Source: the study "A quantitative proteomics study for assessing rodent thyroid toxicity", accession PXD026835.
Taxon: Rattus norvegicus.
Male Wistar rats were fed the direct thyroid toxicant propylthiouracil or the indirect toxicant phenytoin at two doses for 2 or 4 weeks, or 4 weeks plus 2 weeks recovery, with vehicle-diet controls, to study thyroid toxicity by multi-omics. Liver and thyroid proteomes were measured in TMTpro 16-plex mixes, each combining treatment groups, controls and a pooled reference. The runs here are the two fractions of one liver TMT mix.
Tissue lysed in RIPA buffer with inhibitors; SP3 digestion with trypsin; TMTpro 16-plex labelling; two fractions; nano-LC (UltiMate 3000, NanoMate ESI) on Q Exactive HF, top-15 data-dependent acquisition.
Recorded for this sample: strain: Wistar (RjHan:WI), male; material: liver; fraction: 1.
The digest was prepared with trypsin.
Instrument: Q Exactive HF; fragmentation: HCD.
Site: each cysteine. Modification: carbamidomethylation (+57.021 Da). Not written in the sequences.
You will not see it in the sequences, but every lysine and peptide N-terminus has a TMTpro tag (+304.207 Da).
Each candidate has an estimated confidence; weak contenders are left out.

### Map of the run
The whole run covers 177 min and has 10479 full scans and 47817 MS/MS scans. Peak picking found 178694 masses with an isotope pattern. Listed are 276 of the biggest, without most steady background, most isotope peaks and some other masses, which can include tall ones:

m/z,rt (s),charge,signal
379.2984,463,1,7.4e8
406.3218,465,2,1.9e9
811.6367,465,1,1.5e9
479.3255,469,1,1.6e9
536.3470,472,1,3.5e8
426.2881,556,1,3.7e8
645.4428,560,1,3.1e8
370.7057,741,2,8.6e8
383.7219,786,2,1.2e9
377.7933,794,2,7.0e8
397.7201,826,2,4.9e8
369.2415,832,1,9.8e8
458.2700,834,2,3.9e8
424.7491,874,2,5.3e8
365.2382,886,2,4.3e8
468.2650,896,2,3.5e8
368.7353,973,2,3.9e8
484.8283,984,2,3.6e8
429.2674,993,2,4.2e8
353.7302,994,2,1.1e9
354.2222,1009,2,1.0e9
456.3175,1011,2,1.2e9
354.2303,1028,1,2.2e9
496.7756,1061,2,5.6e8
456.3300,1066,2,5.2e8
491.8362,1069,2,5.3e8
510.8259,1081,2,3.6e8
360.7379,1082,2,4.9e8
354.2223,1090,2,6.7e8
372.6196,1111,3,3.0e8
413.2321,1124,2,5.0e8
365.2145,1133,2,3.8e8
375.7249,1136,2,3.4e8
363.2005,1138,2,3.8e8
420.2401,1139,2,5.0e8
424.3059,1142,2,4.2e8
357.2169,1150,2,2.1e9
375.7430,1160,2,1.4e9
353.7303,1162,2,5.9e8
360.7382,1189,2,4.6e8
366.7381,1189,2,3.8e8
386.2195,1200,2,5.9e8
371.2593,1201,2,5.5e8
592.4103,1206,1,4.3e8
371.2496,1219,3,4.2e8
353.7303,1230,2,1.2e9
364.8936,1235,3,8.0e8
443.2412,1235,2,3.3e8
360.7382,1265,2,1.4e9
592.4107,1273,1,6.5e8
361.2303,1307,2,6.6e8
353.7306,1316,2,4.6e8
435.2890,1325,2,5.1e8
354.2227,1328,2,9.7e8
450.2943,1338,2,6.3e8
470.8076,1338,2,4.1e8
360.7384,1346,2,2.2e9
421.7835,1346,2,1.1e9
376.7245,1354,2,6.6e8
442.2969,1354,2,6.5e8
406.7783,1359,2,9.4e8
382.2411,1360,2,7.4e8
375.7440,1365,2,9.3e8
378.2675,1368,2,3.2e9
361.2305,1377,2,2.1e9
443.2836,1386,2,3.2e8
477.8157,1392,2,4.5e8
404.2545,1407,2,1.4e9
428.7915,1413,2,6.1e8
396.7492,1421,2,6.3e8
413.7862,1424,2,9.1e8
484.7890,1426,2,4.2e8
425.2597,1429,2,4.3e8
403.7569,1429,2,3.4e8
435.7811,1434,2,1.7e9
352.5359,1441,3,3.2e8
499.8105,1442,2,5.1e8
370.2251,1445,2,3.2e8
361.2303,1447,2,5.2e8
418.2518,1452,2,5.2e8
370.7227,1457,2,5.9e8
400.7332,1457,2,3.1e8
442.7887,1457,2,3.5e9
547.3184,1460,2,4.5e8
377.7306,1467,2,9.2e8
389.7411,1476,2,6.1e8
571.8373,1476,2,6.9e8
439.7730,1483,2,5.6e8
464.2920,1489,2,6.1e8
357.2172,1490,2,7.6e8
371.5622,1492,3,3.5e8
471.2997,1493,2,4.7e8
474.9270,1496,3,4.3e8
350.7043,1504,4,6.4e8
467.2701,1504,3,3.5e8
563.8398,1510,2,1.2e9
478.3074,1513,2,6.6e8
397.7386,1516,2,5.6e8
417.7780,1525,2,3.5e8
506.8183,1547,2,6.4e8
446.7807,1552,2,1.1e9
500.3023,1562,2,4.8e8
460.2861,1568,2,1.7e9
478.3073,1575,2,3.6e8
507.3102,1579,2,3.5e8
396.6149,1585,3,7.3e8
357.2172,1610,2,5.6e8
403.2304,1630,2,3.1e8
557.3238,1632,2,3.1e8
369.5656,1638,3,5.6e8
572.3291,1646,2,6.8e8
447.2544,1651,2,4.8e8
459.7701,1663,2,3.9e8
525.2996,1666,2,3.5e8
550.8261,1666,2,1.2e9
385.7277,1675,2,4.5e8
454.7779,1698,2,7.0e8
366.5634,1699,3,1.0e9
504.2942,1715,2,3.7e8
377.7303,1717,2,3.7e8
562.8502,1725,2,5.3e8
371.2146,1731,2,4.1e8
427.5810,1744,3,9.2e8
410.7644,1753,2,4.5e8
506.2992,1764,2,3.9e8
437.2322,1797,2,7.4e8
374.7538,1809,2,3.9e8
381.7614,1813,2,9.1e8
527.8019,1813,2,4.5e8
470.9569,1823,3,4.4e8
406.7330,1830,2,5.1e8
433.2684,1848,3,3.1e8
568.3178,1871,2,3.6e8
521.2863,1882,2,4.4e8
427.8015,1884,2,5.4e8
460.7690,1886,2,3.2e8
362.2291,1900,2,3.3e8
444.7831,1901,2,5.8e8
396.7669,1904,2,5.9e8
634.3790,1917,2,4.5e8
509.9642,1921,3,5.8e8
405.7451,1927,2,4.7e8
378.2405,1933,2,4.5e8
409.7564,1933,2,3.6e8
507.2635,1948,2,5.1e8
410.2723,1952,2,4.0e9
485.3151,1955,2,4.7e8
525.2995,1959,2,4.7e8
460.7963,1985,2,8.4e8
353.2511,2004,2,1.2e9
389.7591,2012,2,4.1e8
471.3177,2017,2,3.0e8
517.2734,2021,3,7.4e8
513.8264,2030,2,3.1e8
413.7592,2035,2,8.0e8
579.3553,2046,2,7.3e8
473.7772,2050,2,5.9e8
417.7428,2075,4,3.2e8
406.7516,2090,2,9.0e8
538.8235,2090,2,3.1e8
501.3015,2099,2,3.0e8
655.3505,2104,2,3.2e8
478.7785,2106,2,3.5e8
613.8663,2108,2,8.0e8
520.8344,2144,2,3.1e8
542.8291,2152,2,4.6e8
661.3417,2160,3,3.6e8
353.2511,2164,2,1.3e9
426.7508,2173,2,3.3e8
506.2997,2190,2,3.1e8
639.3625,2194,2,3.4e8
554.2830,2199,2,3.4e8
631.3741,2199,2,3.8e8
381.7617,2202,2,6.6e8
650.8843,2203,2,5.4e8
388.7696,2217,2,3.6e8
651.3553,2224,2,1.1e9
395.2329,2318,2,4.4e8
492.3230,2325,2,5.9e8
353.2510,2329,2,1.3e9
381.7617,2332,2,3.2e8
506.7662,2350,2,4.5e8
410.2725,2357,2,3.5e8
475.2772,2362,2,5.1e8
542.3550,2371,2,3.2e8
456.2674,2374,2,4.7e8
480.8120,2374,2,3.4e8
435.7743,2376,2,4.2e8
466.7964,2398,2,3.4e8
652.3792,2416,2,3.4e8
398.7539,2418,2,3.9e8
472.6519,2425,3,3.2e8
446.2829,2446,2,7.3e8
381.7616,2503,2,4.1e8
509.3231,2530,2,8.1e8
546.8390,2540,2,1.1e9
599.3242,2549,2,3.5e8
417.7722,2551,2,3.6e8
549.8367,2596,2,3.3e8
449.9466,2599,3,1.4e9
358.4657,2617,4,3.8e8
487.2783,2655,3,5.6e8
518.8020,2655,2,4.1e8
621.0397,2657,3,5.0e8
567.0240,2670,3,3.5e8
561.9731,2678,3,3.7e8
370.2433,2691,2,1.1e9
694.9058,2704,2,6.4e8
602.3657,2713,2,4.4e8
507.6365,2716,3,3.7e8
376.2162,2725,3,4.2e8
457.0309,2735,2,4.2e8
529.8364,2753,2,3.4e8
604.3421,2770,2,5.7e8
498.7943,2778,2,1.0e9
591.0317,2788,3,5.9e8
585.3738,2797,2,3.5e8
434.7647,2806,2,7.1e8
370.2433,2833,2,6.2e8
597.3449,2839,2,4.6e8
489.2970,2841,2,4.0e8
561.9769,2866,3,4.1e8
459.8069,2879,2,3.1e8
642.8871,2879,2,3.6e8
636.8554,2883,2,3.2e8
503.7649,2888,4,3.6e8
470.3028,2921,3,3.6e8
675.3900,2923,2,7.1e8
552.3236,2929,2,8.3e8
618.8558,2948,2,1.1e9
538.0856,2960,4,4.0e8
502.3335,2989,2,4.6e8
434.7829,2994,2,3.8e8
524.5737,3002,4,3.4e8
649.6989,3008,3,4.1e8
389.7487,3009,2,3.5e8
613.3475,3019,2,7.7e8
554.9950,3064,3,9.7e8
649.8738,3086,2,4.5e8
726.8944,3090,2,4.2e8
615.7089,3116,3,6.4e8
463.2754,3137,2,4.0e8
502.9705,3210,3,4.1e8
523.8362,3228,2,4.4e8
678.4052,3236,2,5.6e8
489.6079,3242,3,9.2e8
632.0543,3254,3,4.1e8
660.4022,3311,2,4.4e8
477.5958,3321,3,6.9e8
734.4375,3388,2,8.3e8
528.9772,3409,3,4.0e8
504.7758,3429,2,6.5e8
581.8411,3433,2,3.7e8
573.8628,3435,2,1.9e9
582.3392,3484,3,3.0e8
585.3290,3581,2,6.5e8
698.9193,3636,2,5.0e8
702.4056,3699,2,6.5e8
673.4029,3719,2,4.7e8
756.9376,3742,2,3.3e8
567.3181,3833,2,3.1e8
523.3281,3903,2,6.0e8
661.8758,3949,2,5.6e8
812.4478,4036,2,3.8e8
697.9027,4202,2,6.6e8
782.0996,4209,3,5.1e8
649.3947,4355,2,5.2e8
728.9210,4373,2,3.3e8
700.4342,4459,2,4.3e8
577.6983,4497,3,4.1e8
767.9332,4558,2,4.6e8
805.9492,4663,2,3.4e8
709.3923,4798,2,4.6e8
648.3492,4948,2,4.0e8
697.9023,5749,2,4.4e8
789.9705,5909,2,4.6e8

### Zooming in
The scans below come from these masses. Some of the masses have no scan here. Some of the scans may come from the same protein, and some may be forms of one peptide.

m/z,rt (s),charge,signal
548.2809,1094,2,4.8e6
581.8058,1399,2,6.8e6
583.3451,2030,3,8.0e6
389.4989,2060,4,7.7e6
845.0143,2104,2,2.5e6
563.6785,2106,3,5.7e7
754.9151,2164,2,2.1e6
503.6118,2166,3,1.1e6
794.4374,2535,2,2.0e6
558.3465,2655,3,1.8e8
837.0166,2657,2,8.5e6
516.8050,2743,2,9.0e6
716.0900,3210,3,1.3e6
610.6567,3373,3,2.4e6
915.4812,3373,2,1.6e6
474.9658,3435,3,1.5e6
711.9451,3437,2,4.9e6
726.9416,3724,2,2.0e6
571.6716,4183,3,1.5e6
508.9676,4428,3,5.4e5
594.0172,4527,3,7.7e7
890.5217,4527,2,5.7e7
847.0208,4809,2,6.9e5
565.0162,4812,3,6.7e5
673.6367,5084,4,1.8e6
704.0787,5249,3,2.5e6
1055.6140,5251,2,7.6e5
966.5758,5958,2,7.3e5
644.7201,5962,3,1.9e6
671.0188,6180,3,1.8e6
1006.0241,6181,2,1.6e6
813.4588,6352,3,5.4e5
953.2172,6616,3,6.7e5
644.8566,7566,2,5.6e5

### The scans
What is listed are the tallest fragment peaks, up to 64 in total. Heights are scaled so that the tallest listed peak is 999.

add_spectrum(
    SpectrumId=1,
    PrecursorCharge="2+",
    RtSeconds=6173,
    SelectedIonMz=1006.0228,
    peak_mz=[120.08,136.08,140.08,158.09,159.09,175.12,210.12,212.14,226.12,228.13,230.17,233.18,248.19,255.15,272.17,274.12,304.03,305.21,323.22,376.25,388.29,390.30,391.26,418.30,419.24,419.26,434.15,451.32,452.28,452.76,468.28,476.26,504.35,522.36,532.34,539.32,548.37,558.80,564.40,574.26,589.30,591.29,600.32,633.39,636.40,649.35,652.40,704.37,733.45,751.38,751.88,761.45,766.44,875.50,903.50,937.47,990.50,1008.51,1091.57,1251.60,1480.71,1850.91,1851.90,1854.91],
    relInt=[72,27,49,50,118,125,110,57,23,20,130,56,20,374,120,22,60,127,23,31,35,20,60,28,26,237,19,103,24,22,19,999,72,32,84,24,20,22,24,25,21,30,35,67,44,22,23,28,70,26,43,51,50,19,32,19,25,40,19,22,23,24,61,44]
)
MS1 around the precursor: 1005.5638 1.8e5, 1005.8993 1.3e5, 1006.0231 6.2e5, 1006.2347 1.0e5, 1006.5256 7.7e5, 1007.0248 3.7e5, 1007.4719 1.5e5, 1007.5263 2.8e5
Best match: NLTQCSWLLDGFPR
Estimated confidence: very strong, 99%
Source protein: GTP:AMP phosphotransferase AK3, mitochondrial (Ak3, P29411)
Assigned peaks: imm. F 120.08, y1-NH3 158.09, imm. W 159.09, y1 175.12, y2-NH3 255.15, y2 272.17, int(SW) 274.12, cleaved tag 305.21, a1 391.26, y3 419.24, b1 419.26, int(CSW) 434.15, y4 476.26, a2 504.35, b2 532.34, y5-NH3 574.26, y5 591.29, b3 633.39, y6 704.37, a4 733.45, b4 761.45, b6-H2O 990.50, b6 1008.51

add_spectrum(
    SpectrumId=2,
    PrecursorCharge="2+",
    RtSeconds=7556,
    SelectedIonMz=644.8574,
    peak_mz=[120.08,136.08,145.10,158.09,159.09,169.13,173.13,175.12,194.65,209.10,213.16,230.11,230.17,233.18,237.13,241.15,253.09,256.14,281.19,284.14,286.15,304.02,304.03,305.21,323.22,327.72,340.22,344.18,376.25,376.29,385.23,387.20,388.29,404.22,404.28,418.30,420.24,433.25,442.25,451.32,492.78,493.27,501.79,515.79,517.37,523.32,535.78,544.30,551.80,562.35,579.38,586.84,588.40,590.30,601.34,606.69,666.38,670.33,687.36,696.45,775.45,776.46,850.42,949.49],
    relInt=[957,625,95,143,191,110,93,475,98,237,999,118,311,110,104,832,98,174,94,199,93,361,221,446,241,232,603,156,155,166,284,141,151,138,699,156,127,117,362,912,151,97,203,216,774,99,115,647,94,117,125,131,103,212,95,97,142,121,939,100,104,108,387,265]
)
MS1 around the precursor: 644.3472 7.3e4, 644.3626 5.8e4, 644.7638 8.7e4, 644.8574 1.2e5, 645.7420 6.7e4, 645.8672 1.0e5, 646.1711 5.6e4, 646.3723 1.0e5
Best match: not identified

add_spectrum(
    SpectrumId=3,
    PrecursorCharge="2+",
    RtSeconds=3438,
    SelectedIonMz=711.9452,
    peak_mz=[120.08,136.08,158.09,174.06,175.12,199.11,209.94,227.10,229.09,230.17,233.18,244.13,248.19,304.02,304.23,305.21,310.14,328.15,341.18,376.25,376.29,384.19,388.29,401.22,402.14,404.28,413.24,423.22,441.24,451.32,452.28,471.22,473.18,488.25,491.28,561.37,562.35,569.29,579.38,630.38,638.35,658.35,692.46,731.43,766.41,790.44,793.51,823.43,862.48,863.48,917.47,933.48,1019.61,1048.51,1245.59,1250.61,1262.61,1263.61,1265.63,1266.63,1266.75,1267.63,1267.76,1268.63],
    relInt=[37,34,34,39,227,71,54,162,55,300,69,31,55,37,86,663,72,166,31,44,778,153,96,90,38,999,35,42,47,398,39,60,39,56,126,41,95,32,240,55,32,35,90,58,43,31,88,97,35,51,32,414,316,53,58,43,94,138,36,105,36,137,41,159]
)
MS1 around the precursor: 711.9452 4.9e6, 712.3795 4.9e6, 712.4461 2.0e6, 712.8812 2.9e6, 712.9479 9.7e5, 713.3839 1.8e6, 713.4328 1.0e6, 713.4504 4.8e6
Best match: VPETIQK
Estimated confidence: very strong, 99%
Source protein: GTP:AMP phosphotransferase AK3, mitochondrial (Ak3, P29411)
Assigned peaks: cleaved tag 305.21, int(PET-H2O) 310.14, int(PET) 328.15, a1 376.29, b1 404.28, int(PETI) 441.24, y1 451.32, y2-H2O 561.37, y2-NH3 562.35, int(PETIQ) 569.29, y2 579.38, b3 630.38, y3 692.46, b4 731.43, y4 793.51, y6 1019.61
Probable co-eluting peptide: ADFQGISPER (2+), giving y1 175.12, y3 401.22, y4 488.25, b2 491.28, b3 638.35, y6 658.35, b4 766.41, b5 823.43, y8 933.48, y9 1048.51

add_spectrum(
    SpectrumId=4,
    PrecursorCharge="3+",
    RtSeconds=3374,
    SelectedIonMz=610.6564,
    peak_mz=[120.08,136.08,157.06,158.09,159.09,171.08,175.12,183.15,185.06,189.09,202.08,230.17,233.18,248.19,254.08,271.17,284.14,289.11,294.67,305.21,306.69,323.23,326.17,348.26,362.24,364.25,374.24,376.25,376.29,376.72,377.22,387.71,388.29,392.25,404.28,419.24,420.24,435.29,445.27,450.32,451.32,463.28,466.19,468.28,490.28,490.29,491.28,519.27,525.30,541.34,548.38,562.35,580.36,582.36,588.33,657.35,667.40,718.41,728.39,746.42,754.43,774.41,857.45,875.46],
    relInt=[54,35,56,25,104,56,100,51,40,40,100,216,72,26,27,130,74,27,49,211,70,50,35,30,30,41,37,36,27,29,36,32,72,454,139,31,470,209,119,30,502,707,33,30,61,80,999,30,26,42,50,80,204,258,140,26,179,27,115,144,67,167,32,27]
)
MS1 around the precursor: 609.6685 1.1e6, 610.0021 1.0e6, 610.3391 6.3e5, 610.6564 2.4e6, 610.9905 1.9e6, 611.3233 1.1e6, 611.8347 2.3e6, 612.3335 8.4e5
Best match: DAPWTSNSSEK
Estimated confidence: very strong, 99%
Source protein: Vigilin (Hdlbp, Q9Z1A6)
Assigned peaks: imm. W 159.09, int(TS-H2O) 171.08, int(TS) 189.09, int(SN) 202.08, int(PW) 284.14, int(SNS) 289.11, cleaved tag 305.21, a1 392.25, b1 420.24, y1 451.32, a2 463.28, b2 491.28, y2-H2O 562.35, y2 580.36, b3 588.33, y3 667.40, a4 746.42, y4 754.43, b4 774.41, b5-H2O 857.45, b5 875.46

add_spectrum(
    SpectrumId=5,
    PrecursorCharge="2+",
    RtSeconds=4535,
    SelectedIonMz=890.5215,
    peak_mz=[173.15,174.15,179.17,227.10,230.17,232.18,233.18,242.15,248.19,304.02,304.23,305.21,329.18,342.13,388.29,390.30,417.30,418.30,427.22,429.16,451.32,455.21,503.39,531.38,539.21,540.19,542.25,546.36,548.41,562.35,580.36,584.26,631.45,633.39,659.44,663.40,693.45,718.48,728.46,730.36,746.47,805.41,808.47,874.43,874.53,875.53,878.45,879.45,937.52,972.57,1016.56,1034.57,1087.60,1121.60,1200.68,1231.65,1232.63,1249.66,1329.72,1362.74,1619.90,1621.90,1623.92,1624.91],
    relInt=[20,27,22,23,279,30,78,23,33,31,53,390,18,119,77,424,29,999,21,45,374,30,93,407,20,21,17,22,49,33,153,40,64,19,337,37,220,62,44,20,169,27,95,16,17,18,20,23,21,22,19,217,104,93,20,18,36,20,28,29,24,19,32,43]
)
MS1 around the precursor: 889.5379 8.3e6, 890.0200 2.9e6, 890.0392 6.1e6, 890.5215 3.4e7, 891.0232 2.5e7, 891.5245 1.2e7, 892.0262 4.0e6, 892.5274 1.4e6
Best match: LIQSPEDLEK
Estimated confidence: very strong, 99%
Source protein: Glutathione S-transferase alpha-2 (Gsta2, P04903)
Assigned peaks: int(PE) 227.10, int(IQ) 242.15, cleaved tag 305.21, int(IQS) 329.18, int(PED) 342.13, a1 390.30, b1 418.30, int(SPED) 429.16, y1 451.32, int(PEDL) 455.21, a2 503.39, b2 531.38, y2-H2O 562.35, y2 580.36, int(PEDLE) 584.26, a3 631.45, b3 659.44, y3 693.45, a4 718.48, b4-H2O 728.46, b4 746.47, y4 808.47, y5 937.52, b6 972.57, y6-H2O 1016.56, y6 1034.57, b7 1087.60, y7 1121.60, b8 1200.68, y8-H2O 1231.65, y8-NH3 1232.63, y8 1249.66, b9 1329.72, y9 1362.74

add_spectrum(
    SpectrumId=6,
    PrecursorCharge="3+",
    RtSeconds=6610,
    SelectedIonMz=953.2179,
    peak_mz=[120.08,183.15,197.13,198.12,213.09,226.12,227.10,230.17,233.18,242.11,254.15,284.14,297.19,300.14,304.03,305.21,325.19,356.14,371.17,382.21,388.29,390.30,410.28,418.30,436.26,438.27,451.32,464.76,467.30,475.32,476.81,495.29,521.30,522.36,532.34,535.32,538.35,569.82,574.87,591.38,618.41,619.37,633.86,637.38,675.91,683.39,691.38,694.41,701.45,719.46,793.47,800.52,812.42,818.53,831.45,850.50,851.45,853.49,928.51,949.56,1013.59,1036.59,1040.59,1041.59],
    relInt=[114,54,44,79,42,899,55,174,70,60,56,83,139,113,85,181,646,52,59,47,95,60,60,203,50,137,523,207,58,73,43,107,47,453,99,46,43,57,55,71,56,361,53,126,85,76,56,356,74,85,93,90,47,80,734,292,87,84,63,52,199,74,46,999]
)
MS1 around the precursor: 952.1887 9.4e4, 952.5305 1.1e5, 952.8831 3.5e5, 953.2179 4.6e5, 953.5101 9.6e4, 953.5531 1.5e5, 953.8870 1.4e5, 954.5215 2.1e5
Best match: LGGSPDPLPQVIGLTASVGVGDAK picked at isotope +1
Estimated confidence: very strong, 99%
Source protein: RNA helicase (Rig1, A0A8I6GKW7)
Assigned peaks: int(PQ-CO) 198.12, int(PD) 213.09, int(PQ) 226.12, int(GSP) 242.11, cleaved tag 305.21, int(PQV) 325.19, a1 390.30, b1 418.30, int(PLPQ) 436.26, int(LPQV) 438.27, y1 451.32, b2 475.32, int(PQVIG) 495.29, y2 522.36, b3 532.34, int(PLPQV) 535.32, a4 591.38, b4 619.37, y3 637.38, y4 694.41, y5 793.47, b6 831.45, y6 850.50, b7 928.51, y7 949.56, y18++ 1013.59, y8 1036.59, b8 1041.59

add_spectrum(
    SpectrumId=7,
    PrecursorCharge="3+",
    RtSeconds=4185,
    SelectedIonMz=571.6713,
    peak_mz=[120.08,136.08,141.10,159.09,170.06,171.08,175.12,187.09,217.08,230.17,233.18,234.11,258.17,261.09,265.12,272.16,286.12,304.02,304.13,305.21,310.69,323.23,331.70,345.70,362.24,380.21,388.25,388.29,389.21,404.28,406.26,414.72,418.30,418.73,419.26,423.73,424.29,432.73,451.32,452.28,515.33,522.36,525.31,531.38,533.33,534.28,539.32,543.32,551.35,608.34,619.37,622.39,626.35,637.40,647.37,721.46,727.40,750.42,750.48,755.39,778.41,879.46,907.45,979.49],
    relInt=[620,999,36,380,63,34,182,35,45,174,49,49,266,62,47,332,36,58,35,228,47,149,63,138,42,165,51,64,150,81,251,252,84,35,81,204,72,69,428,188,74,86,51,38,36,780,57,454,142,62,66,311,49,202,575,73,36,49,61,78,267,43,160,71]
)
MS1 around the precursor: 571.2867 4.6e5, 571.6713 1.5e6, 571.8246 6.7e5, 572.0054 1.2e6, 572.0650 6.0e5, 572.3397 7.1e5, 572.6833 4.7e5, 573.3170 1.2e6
Best match: THFSSVLWK
Estimated confidence: very strong, 99%
Source protein: Dehydrogenase/reductase SDR family member 4 (Dhrs4, Q8VID1)
Assigned peaks: imm. F 120.08, imm. W 159.09, b2++ 272.16, cleaved tag 305.21, y2-NH3++ 310.69, b3++ 345.70, b4-H2O++ 380.21, b4++ 389.21, b1 406.26, b5-H2O++ 423.73, b5++ 432.73, y1 451.32, a2 515.33, b2-H2O 525.31, b2 543.32, y2 637.40, y3 750.48

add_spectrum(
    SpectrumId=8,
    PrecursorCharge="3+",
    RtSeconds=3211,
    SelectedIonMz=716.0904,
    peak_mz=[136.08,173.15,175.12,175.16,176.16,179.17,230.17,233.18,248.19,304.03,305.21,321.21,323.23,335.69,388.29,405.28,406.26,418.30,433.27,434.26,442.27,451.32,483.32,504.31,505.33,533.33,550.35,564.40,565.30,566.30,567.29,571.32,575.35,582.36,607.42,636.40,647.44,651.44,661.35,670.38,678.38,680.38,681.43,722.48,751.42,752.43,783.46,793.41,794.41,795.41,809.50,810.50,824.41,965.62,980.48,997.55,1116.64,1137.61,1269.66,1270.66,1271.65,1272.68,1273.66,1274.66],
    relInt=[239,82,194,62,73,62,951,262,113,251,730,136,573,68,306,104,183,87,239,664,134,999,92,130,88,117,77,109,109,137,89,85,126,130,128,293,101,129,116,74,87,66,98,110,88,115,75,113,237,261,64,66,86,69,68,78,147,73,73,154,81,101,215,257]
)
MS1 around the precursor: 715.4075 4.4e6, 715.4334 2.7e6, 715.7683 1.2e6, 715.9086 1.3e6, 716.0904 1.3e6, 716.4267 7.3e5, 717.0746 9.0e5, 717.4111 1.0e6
Best match: HEVLLISAEQDKR
Estimated confidence: strong, 90%
Source protein: Vigilin (Hdlbp, Q9Z1A6)
Assigned peaks: y1 175.12, cleaved tag 305.21, b3++ 335.69, b1 442.27, b6++ 505.33, b2 571.32, b8-H2O++ 575.35, y2 607.42, b3 670.38, b4 783.46, y7 1137.61

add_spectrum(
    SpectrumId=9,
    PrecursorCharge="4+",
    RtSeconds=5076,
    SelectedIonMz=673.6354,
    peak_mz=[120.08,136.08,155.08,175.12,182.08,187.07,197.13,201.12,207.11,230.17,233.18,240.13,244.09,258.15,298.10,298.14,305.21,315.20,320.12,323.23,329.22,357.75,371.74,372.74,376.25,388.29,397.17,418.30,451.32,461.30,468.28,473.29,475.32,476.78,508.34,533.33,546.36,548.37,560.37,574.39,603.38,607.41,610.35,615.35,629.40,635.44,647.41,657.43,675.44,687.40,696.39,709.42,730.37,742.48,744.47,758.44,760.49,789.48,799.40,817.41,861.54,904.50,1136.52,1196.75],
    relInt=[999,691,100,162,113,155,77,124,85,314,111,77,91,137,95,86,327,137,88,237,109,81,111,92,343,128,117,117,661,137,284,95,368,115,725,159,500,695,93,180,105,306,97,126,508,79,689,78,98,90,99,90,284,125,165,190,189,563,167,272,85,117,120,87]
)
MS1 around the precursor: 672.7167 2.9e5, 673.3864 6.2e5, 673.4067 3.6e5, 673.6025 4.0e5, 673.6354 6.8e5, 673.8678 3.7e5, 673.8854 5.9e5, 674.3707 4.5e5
Best match: AVATLQGEGLSVTGVVCHVGK picked at isotope +1
Estimated confidence: very strong, 99%
Source protein: Dehydrogenase/reductase SDR family member 4 (Dhrs4, Q8VID1)
Assigned peaks: int(GLS-H2O) 240.13, int(GEG) 244.09, int(GLS) 258.15, cleaved tag 305.21, y4++ 372.74, b1 376.25, int(VCH) 397.17, y1 451.32, b2 475.32, y2 508.34, b3 546.36, y3 607.41, b4-H2O 629.40, b4 647.41, b5-H2O 742.48, y4 744.47, b5 760.49, y5 904.50

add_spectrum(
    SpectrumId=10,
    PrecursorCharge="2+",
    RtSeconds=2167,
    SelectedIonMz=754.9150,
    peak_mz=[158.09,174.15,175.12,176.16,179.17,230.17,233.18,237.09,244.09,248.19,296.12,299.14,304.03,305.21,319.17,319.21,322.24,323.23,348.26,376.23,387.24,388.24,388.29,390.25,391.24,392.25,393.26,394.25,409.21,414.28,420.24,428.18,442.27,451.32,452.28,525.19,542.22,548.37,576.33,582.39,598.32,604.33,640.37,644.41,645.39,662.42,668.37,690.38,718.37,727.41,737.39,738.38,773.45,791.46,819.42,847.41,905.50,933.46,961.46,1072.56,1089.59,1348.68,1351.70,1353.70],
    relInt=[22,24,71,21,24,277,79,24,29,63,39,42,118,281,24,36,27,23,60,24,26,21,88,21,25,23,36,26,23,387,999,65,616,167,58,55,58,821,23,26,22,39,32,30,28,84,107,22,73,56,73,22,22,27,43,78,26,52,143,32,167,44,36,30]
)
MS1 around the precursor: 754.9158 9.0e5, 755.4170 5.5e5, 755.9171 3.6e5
Best match: DPSNENPK
Estimated confidence: very strong, 99%
Source protein: RNA helicase (Rig1, A0A8I6GKW7)
Assigned peaks: int(NE) 244.09, int(PSN) 299.14, cleaved tag 305.21, b1 420.24, int(PSNE) 428.18, y1 451.32, int(PSNEN) 542.22, y2 548.37, a3 576.33, b3 604.33, y3-H2O 644.41, y3-NH3 645.39, y3 662.42, a4 690.38, b4 718.37, y4-H2O 773.45, y4 791.46, a5 819.42, b5 847.41, y5 905.50, a6 933.46, b6 961.46, y7-NH3 1072.56, y7 1089.59

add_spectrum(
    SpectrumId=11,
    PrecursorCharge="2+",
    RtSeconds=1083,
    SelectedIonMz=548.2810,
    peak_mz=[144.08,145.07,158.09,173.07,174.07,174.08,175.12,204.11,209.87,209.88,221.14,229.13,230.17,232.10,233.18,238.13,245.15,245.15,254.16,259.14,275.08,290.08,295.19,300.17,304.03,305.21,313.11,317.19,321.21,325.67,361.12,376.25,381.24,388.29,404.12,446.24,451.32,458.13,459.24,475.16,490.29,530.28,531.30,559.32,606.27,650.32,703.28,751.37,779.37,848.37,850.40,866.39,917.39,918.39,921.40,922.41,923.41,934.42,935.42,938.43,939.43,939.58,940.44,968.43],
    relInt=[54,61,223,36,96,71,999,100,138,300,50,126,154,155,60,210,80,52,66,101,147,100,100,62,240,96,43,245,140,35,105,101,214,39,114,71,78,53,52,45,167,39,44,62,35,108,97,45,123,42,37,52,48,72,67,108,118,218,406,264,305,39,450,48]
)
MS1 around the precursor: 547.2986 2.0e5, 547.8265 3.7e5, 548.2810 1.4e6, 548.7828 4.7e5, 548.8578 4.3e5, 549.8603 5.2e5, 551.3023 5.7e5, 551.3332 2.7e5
Best match: ANCEAAR
Estimated confidence: very strong, 99%
Source protein: Vigilin (Hdlbp, Q9Z1A6)
Assigned peaks: y1-NH3 158.09, y1 175.12, y2-NH3 229.13, y3-NH3 300.17, cleaved tag 305.21, y3 317.19, int(CEA) 361.12, b1 376.25, int(NCE) 404.12, y4 446.24, int(NCEA) 475.16, b2 490.29, y5 606.27, b3 650.32, y6-NH3 703.28, a4 751.37, b4 779.37, b5 850.40

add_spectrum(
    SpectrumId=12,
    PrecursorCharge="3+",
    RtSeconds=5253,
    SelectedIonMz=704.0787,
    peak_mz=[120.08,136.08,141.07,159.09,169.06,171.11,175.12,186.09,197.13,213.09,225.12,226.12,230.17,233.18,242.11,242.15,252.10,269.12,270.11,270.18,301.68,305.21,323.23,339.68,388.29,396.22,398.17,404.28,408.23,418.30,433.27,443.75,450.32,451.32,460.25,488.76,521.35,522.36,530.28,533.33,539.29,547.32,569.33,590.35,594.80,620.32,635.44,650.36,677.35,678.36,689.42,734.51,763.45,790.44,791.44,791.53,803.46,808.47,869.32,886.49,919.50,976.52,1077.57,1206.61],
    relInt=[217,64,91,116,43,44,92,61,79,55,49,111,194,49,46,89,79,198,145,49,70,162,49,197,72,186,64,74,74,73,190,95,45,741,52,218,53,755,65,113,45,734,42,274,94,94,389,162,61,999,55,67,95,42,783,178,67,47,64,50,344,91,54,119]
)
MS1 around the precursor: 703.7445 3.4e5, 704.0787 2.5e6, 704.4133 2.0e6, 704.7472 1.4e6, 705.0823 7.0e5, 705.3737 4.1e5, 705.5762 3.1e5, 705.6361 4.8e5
Best match: QNMLQGTEIGVLAK
Estimated confidence: very strong, 99%
Source protein: a variant or close relative of GTP:AMP phosphotransferase AK3, mitochondrial (Ak3, P29411)
Assigned peaks: int(IG) 171.11, int(QG) 186.09, int(LQ) 242.15, int(IGV) 270.18, cleaved tag 305.21, b1 433.27, y1 451.32, y2 522.36, b2 547.32, y3 635.44, a3 650.36, b3 678.36, y4 734.51, a4 763.45, b4 791.44, y5 791.53, b5 919.50, b6 976.52, b7 1077.57, b8 1206.61

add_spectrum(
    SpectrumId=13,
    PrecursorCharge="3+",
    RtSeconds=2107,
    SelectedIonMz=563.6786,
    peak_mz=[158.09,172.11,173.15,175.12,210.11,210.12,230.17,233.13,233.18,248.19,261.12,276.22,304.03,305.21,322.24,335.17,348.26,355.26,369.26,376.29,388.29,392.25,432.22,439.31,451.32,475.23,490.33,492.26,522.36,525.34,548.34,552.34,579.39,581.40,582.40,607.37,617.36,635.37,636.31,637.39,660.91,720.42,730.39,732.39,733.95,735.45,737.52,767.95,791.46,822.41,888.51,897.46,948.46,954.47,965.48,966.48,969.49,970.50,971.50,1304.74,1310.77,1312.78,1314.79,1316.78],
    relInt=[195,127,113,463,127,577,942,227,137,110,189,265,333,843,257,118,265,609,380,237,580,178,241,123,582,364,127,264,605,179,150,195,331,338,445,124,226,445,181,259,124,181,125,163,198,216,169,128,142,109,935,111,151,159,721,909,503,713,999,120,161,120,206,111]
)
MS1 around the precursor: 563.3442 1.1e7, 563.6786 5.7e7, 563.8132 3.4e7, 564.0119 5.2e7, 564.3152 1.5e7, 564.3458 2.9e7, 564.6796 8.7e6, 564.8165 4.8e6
Best match: KPAM(ox)DAK
Estimated confidence: strong, 90%
Source protein: Glutathione S-transferase alpha-2 (Gsta2, P04903)
Assigned peaks: cleaved tag 305.21, b1++ 369.26, y1 451.32, y2 522.36, y3 637.39, y4-CH4SO 720.42, b1 737.52, y5-CH4SO 791.46, y6-CH4SO 888.51

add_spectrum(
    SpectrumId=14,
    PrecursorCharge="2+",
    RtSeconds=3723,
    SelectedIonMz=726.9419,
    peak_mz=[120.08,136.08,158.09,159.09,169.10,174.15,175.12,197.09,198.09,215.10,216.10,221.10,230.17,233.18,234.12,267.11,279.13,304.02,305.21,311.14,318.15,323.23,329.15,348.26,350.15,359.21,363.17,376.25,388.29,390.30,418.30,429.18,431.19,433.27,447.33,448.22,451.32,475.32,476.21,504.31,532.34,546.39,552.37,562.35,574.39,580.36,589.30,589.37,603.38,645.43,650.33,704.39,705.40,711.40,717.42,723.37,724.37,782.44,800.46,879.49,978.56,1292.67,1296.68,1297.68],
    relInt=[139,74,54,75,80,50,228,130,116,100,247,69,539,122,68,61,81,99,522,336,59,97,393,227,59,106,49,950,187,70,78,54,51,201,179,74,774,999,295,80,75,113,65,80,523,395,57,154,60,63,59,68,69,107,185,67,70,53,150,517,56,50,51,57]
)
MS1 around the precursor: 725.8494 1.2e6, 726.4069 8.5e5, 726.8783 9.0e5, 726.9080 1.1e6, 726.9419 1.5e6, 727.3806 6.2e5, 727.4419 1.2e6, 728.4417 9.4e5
Best match: AVVPAMEK
Estimated confidence: very strong, 99%
Source protein: Dehydrogenase/reductase SDR family member 4 (Dhrs4, Q8VID1)
Assigned peaks: int(PA) 169.10, cleaved tag 305.21, a1 348.26, b1 376.25, int(PAME) 429.18, a2 447.33, y1 451.32, b2 475.32, a3 546.39, y2-H2O 562.35, b3 574.39, y2 580.36, y3 711.40, y4 782.44, y5 879.49, y6 978.56

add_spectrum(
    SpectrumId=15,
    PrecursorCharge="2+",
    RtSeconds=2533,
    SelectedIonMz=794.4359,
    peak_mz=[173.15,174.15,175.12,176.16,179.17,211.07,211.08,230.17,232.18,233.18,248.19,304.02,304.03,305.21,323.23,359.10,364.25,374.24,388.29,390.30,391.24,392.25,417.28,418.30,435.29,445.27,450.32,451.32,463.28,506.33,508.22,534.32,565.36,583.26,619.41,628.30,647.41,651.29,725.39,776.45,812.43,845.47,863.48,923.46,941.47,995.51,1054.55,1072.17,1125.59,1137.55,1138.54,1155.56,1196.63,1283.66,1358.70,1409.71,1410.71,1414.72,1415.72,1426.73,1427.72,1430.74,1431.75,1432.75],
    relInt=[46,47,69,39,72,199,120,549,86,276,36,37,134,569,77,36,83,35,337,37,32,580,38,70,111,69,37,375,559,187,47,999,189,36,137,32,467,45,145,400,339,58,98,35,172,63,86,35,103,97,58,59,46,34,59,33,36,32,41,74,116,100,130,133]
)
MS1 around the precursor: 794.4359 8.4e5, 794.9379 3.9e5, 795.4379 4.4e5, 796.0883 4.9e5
Best match: SAASTDYHK
Estimated confidence: very weak, 30%
Source protein: Pyruvate dehydrogenase E1 component subunit alpha, testis-specific form, mitochondrial (Pdha2, Q06437), if the peptide is right
Assigned peaks: cleaved tag 305.21, a1 364.25, b1 392.25, a2 435.29, b2-H2O 445.27, y1 451.32, b2 463.28, a3 506.33, b3 534.32, y6 1054.55, y7 1125.59, b8 1137.55, y8 1196.63

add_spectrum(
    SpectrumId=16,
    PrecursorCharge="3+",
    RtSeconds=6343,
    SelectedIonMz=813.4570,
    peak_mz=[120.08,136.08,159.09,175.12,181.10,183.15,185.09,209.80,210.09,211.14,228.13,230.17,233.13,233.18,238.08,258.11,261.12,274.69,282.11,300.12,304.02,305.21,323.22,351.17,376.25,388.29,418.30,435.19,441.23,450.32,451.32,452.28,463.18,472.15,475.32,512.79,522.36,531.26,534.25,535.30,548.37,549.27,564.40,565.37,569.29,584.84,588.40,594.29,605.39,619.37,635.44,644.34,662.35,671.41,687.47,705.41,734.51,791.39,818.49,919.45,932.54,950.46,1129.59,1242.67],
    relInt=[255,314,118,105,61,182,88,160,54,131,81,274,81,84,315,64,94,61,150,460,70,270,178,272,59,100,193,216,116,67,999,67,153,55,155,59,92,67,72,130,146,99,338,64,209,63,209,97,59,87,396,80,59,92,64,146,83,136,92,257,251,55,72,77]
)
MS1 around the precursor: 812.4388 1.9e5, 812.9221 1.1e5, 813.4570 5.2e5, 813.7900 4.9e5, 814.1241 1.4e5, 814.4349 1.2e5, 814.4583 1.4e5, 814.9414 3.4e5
Best match: LASELNHVQEVLEGYK picked at isotope +1
Estimated confidence: very strong, 98%
Assigned peaks: imm. Y 136.08, cleaved tag 305.21, b1 418.30, y1 451.32, b7++ 535.30, a3 548.37, b8++ 584.84, y3 671.41, b4 705.41, b5 818.49, b6 932.54

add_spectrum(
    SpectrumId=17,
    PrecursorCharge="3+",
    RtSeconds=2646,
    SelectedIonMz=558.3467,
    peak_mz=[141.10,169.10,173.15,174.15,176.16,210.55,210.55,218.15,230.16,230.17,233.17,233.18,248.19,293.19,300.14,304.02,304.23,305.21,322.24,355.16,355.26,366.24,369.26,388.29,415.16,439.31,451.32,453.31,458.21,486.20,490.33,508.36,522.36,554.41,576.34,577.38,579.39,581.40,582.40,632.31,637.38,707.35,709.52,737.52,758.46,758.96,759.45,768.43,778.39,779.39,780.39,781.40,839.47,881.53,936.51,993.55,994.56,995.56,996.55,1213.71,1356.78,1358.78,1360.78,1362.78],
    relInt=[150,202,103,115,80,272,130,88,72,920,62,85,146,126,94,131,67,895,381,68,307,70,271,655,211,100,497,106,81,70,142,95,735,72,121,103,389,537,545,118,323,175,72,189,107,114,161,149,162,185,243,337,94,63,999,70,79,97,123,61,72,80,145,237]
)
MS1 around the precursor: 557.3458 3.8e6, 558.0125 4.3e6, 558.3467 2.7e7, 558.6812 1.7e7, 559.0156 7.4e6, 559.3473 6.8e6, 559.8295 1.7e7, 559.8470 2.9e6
Against scan 13, the neutral mass is about 16.00 Da lighter. Shared peaks include that scan's b1, b1++, y1, y2 and y3.
Best match: KPAMDAK
Estimated confidence: very strong, 99%
Source protein: Glutathione S-transferase alpha-2 (Gsta2, P04903)
Assigned peaks: int(PAM) 300.14, cleaved tag 305.21, b1++ 369.26, int(PAMD) 415.16, y1 451.32, b3++ 453.31, int(PAMDA) 486.20, y2 522.36, b5++ 576.34, y3 637.38, a1 709.52, b1 737.52, y4 768.43, y5 839.47, y6 936.51

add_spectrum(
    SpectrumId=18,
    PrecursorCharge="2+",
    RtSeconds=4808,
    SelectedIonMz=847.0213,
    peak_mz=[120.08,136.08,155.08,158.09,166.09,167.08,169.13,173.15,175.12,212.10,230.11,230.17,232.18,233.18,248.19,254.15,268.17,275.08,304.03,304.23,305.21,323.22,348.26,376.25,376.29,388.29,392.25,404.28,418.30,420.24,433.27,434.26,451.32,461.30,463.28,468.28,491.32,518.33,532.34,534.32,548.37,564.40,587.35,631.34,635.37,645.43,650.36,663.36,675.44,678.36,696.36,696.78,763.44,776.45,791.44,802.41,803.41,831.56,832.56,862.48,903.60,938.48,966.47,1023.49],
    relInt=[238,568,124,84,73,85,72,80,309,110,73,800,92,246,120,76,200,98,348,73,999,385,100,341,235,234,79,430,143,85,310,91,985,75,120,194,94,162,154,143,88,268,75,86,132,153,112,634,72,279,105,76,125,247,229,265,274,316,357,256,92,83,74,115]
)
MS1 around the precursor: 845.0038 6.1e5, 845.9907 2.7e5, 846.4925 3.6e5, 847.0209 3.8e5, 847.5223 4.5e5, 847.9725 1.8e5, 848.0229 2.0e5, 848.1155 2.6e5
Best match: VNCLAPGLIK
Estimated confidence: very strong, 98%
Source protein: Dehydrogenase/reductase SDR family member 4 (Dhrs4, Q8VID1)
Assigned peaks: int(PGL) 268.17, cleaved tag 305.21, a1 376.29, b1 404.28, y1 451.32, b2 518.33, y2 564.40, a3 650.36, b3 678.36, a4 763.44, b4 791.44, y5 831.56, b5 862.48

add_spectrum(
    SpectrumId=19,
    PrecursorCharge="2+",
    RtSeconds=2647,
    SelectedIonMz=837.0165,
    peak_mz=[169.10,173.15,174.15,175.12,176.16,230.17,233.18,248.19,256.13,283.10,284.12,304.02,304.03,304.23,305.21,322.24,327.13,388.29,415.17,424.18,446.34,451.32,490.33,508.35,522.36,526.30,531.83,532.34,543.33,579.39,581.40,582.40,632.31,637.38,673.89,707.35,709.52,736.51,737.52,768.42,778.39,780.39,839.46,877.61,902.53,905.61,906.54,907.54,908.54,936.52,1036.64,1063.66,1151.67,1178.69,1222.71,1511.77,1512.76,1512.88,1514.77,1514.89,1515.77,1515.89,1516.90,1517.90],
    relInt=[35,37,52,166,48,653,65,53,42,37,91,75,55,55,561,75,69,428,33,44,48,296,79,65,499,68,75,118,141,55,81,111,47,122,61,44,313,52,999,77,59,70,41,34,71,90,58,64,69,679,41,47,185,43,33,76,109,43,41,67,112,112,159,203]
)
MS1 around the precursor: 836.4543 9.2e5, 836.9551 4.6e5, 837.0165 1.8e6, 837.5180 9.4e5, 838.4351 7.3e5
Same neutral mass as scan 17, in a different charge state and at about the same time. The peaks in common include scan 17's b1, y1, y2, y3, y4, y5 and y6.
Best match: KPAMDAK
Estimated confidence: very strong, 99%
Source protein: Glutathione S-transferase alpha-2 (Gsta2, P04903)
Assigned peaks: cleaved tag 305.21, int(PAMD) 415.17, y1 451.32, y2 522.36, y3 637.38, a1 709.52, b1 737.52, y4 768.42, y5 839.46, a3 877.61, b3 905.61, y6 936.52, b4 1036.64, b5 1151.67, b6 1222.71

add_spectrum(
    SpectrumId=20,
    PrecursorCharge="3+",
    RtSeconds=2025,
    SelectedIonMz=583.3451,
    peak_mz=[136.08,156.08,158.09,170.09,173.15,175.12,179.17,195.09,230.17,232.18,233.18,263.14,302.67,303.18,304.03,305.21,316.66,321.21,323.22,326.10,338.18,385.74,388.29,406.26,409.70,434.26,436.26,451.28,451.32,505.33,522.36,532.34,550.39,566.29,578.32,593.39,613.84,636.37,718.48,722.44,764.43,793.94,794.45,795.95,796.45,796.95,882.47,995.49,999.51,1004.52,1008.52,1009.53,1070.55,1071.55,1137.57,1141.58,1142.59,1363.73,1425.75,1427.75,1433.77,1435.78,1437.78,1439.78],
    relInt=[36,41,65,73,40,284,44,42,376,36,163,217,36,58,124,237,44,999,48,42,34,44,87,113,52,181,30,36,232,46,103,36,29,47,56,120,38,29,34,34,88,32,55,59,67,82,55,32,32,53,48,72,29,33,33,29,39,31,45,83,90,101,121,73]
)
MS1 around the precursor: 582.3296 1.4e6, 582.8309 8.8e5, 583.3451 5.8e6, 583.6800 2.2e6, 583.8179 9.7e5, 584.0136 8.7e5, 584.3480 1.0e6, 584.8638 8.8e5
Best match: EKCEAAK
Estimated confidence: very strong, 99%
Source protein: Vigilin (Hdlbp, Q9Z1A6)
Assigned peaks: cleaved tag 305.21, a1 406.26, b1 434.26, y1 451.32, y2-NH3 505.33, y2 522.36, b4++ 578.32, y3 593.39, b5++ 613.84, y4 722.44, y5 882.47

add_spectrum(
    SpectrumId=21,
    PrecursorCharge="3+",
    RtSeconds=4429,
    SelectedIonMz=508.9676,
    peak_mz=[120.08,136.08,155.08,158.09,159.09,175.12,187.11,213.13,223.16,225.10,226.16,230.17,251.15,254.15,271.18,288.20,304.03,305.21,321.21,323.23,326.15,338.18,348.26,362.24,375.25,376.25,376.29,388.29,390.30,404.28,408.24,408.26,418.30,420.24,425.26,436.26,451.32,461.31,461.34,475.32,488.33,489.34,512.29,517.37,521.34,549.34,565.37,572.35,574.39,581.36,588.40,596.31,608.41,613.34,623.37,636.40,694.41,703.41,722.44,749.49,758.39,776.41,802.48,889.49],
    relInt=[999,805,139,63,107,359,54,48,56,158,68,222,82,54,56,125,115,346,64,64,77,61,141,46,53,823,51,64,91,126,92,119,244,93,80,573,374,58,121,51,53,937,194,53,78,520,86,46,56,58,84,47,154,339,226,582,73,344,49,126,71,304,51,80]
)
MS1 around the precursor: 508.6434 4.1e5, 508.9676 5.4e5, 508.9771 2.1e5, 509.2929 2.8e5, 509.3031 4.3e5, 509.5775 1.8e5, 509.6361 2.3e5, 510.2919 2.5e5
Best match: ALFLYTSHLR
Estimated confidence: very strong, 99%
Source protein: RNA helicase (Rig1, A0A8I6GKW7)
Assigned peaks: imm. F 120.08, imm. Y 136.08, y1-NH3 158.09, y1 175.12, y3++ 213.13, int(HL-CO) 223.16, int(SH) 225.10, int(HL) 251.15, y2-NH3 271.18, y2 288.20, cleaved tag 305.21, int(TSH) 326.15, int(SHL) 338.18, a1 348.26, b1 376.25, y3-NH3 408.24, y3 425.26, a2 461.34, b2 489.34, y4 512.29, y5-NH3 596.31, a3 608.41, y5 613.34, b3 636.40, b4 749.49, y6-H2O 758.39, y6 776.41, y7 889.49

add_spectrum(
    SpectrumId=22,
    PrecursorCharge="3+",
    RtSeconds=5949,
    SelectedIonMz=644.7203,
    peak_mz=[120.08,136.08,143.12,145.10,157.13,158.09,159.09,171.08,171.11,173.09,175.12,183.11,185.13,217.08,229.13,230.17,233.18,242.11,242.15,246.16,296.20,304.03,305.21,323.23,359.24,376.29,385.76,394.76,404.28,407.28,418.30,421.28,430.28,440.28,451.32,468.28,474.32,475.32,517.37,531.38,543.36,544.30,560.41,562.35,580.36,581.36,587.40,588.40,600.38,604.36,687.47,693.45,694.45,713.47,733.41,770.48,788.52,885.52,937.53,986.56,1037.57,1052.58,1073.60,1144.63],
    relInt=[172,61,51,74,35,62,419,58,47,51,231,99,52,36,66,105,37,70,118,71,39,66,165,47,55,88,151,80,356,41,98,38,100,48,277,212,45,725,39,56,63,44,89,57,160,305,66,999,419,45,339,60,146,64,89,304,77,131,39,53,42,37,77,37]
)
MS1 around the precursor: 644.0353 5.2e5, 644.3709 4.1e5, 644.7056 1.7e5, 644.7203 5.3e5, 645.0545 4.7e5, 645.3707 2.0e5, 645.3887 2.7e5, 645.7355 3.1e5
Best match: VALVTASTDGIGLAIAR
Estimated confidence: very strong, 99%
Source protein: Dehydrogenase/reductase SDR family member 4 (Dhrs4, Q8VID1)
Assigned peaks: int(GI-CO) 143.12, int(TA-CO) 145.10, int(AL-CO) 157.13, y1-NH3 158.09, int(GI) 171.11, int(TA) 173.09, y1 175.12, int(AL) 185.13, int(TD) 217.08, y2-NH3 229.13, int(GLA) 242.15, y2 246.16, cleaved tag 305.21, y3 359.24, a1 376.29, b1 404.28, y4 430.28, b2 475.32, y5 543.36, a3 560.41, b3 588.40, y6 600.38, b4 687.47, y7 713.47, y8 770.48, b5 788.52, y9 885.52, y10 986.56, y11 1073.60, y12 1144.63

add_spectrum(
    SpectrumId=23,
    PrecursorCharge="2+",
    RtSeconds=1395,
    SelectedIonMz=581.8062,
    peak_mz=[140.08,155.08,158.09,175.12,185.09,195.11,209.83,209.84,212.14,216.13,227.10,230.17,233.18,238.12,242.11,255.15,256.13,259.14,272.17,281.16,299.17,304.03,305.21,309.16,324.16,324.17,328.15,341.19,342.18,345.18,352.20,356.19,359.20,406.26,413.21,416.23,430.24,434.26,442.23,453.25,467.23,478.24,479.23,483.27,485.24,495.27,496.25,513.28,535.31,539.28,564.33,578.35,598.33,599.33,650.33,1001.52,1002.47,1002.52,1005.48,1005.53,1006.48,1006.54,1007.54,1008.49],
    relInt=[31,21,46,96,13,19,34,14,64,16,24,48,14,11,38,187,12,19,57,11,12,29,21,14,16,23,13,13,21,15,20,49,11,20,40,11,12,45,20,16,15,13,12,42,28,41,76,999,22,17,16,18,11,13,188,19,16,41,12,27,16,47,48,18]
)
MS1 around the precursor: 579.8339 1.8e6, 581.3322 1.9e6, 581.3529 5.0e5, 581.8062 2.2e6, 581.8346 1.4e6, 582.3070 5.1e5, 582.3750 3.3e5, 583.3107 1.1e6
Best match: ETDPGSPR
Estimated confidence: very strong, 99%
Source protein: Vigilin (Hdlbp, Q9Z1A6)
Assigned peaks: int(PG) 155.08, y1-NH3 158.09, y1 175.12, int(SP) 185.09, int(PGS) 242.11, y2-NH3 255.15, y2 272.17, cleaved tag 305.21, y3-H2O 341.19, y3-NH3 342.18, y3 359.20, a1 406.26, y4 416.23, b1 434.26, y5-H2O 495.27, y5-NH3 496.25, y5 513.28, b2 535.31, b3 650.33

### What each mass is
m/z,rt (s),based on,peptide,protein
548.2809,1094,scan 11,ANCEAAR,Hdlbp
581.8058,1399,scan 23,ETDPGSPR,Hdlbp
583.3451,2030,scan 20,EKCEAAK,Hdlbp
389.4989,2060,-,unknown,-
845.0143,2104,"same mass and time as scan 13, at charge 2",KPAM(ox)DAK,Gsta2
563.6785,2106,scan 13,KPAM(ox)DAK,Gsta2
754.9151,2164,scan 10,DPSNENPK,Rig1
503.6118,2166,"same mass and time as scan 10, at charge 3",DPSNENPK,Rig1
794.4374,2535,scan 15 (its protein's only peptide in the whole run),SAASTDYHK (only a guess),"Pdha2, if the peptide is right (rests on one peptide)"
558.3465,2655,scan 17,KPAMDAK,Gsta2
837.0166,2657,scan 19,KPAMDAK,Gsta2
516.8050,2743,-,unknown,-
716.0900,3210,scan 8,HEVLLISAEQDKR,Hdlbp
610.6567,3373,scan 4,DAPWTSNSSEK,Hdlbp
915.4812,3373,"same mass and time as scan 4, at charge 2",DAPWTSNSSEK,Hdlbp
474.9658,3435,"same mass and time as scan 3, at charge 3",VPETIQK,Ak3
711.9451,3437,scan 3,VPETIQK,Ak3
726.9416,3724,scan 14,AVVPAMEK,Dhrs4
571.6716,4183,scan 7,THFSSVLWK,Dhrs4
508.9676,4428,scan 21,ALFLYTSHLR,Rig1
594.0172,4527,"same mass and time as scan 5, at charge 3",LIQSPEDLEK,Gsta2
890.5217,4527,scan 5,LIQSPEDLEK,Gsta2
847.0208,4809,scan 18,VNCLAPGLIK,Dhrs4
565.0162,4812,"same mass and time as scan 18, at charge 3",VNCLAPGLIK,Dhrs4
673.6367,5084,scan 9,AVATLQGEGLSVTGVVCHVGK picked at isotope +1,Dhrs4
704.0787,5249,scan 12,QNMLQGTEIGVLAK,a variant or close relative of Ak3
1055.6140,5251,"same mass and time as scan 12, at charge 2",QNMLQGTEIGVLAK,a variant or close relative of Ak3
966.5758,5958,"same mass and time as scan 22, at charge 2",VALVTASTDGIGLAIAR,Dhrs4
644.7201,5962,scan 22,VALVTASTDGIGLAIAR,Dhrs4
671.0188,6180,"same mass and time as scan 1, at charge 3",NLTQCSWLLDGFPR,Ak3
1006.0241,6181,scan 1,NLTQCSWLLDGFPR,Ak3
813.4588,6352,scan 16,LASELNHVQEVLEGYK picked at isotope +1,-
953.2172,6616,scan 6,LGGSPDPLPQVIGLTASVGVGDAK picked at isotope +1,Rig1
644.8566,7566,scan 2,unknown,-

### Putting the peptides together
- Scans 1, 3 and 12: 3 peptides of GTP:AMP phosphotransferase AK3, mitochondrial (Ak3, P29411) or of its close relatives.
- Scans 4, 8, 11, 20 and 23: 5 peptides of Vigilin (Hdlbp, Q9Z1A6). These scans cover residues 210-222, 634-640, 939-946, 958-964 and 1230-1240 of its 1268 residues.
- Scans 5, 13, 17 and 19: 2 peptides of Glutathione S-transferase alpha-2 (Gsta2, P04903). These scans cover residues 34-43 and 205-211 of its 222 residues.
- Scans 6, 10 and 21: 3 peptides of RNA helicase (Rig1, A0A8I6GKW7). These scans cover residues 396-419, 538-547 and 604-611 of its 926 residues.
- Scans 7, 9, 14, 18 and 22: 5 peptides of Dehydrogenase/reductase SDR family member 4 (Dhrs4, Q8VID1). These scans cover residues 35-51, 73-93, 152-159 and 208-226 of its 279 residues.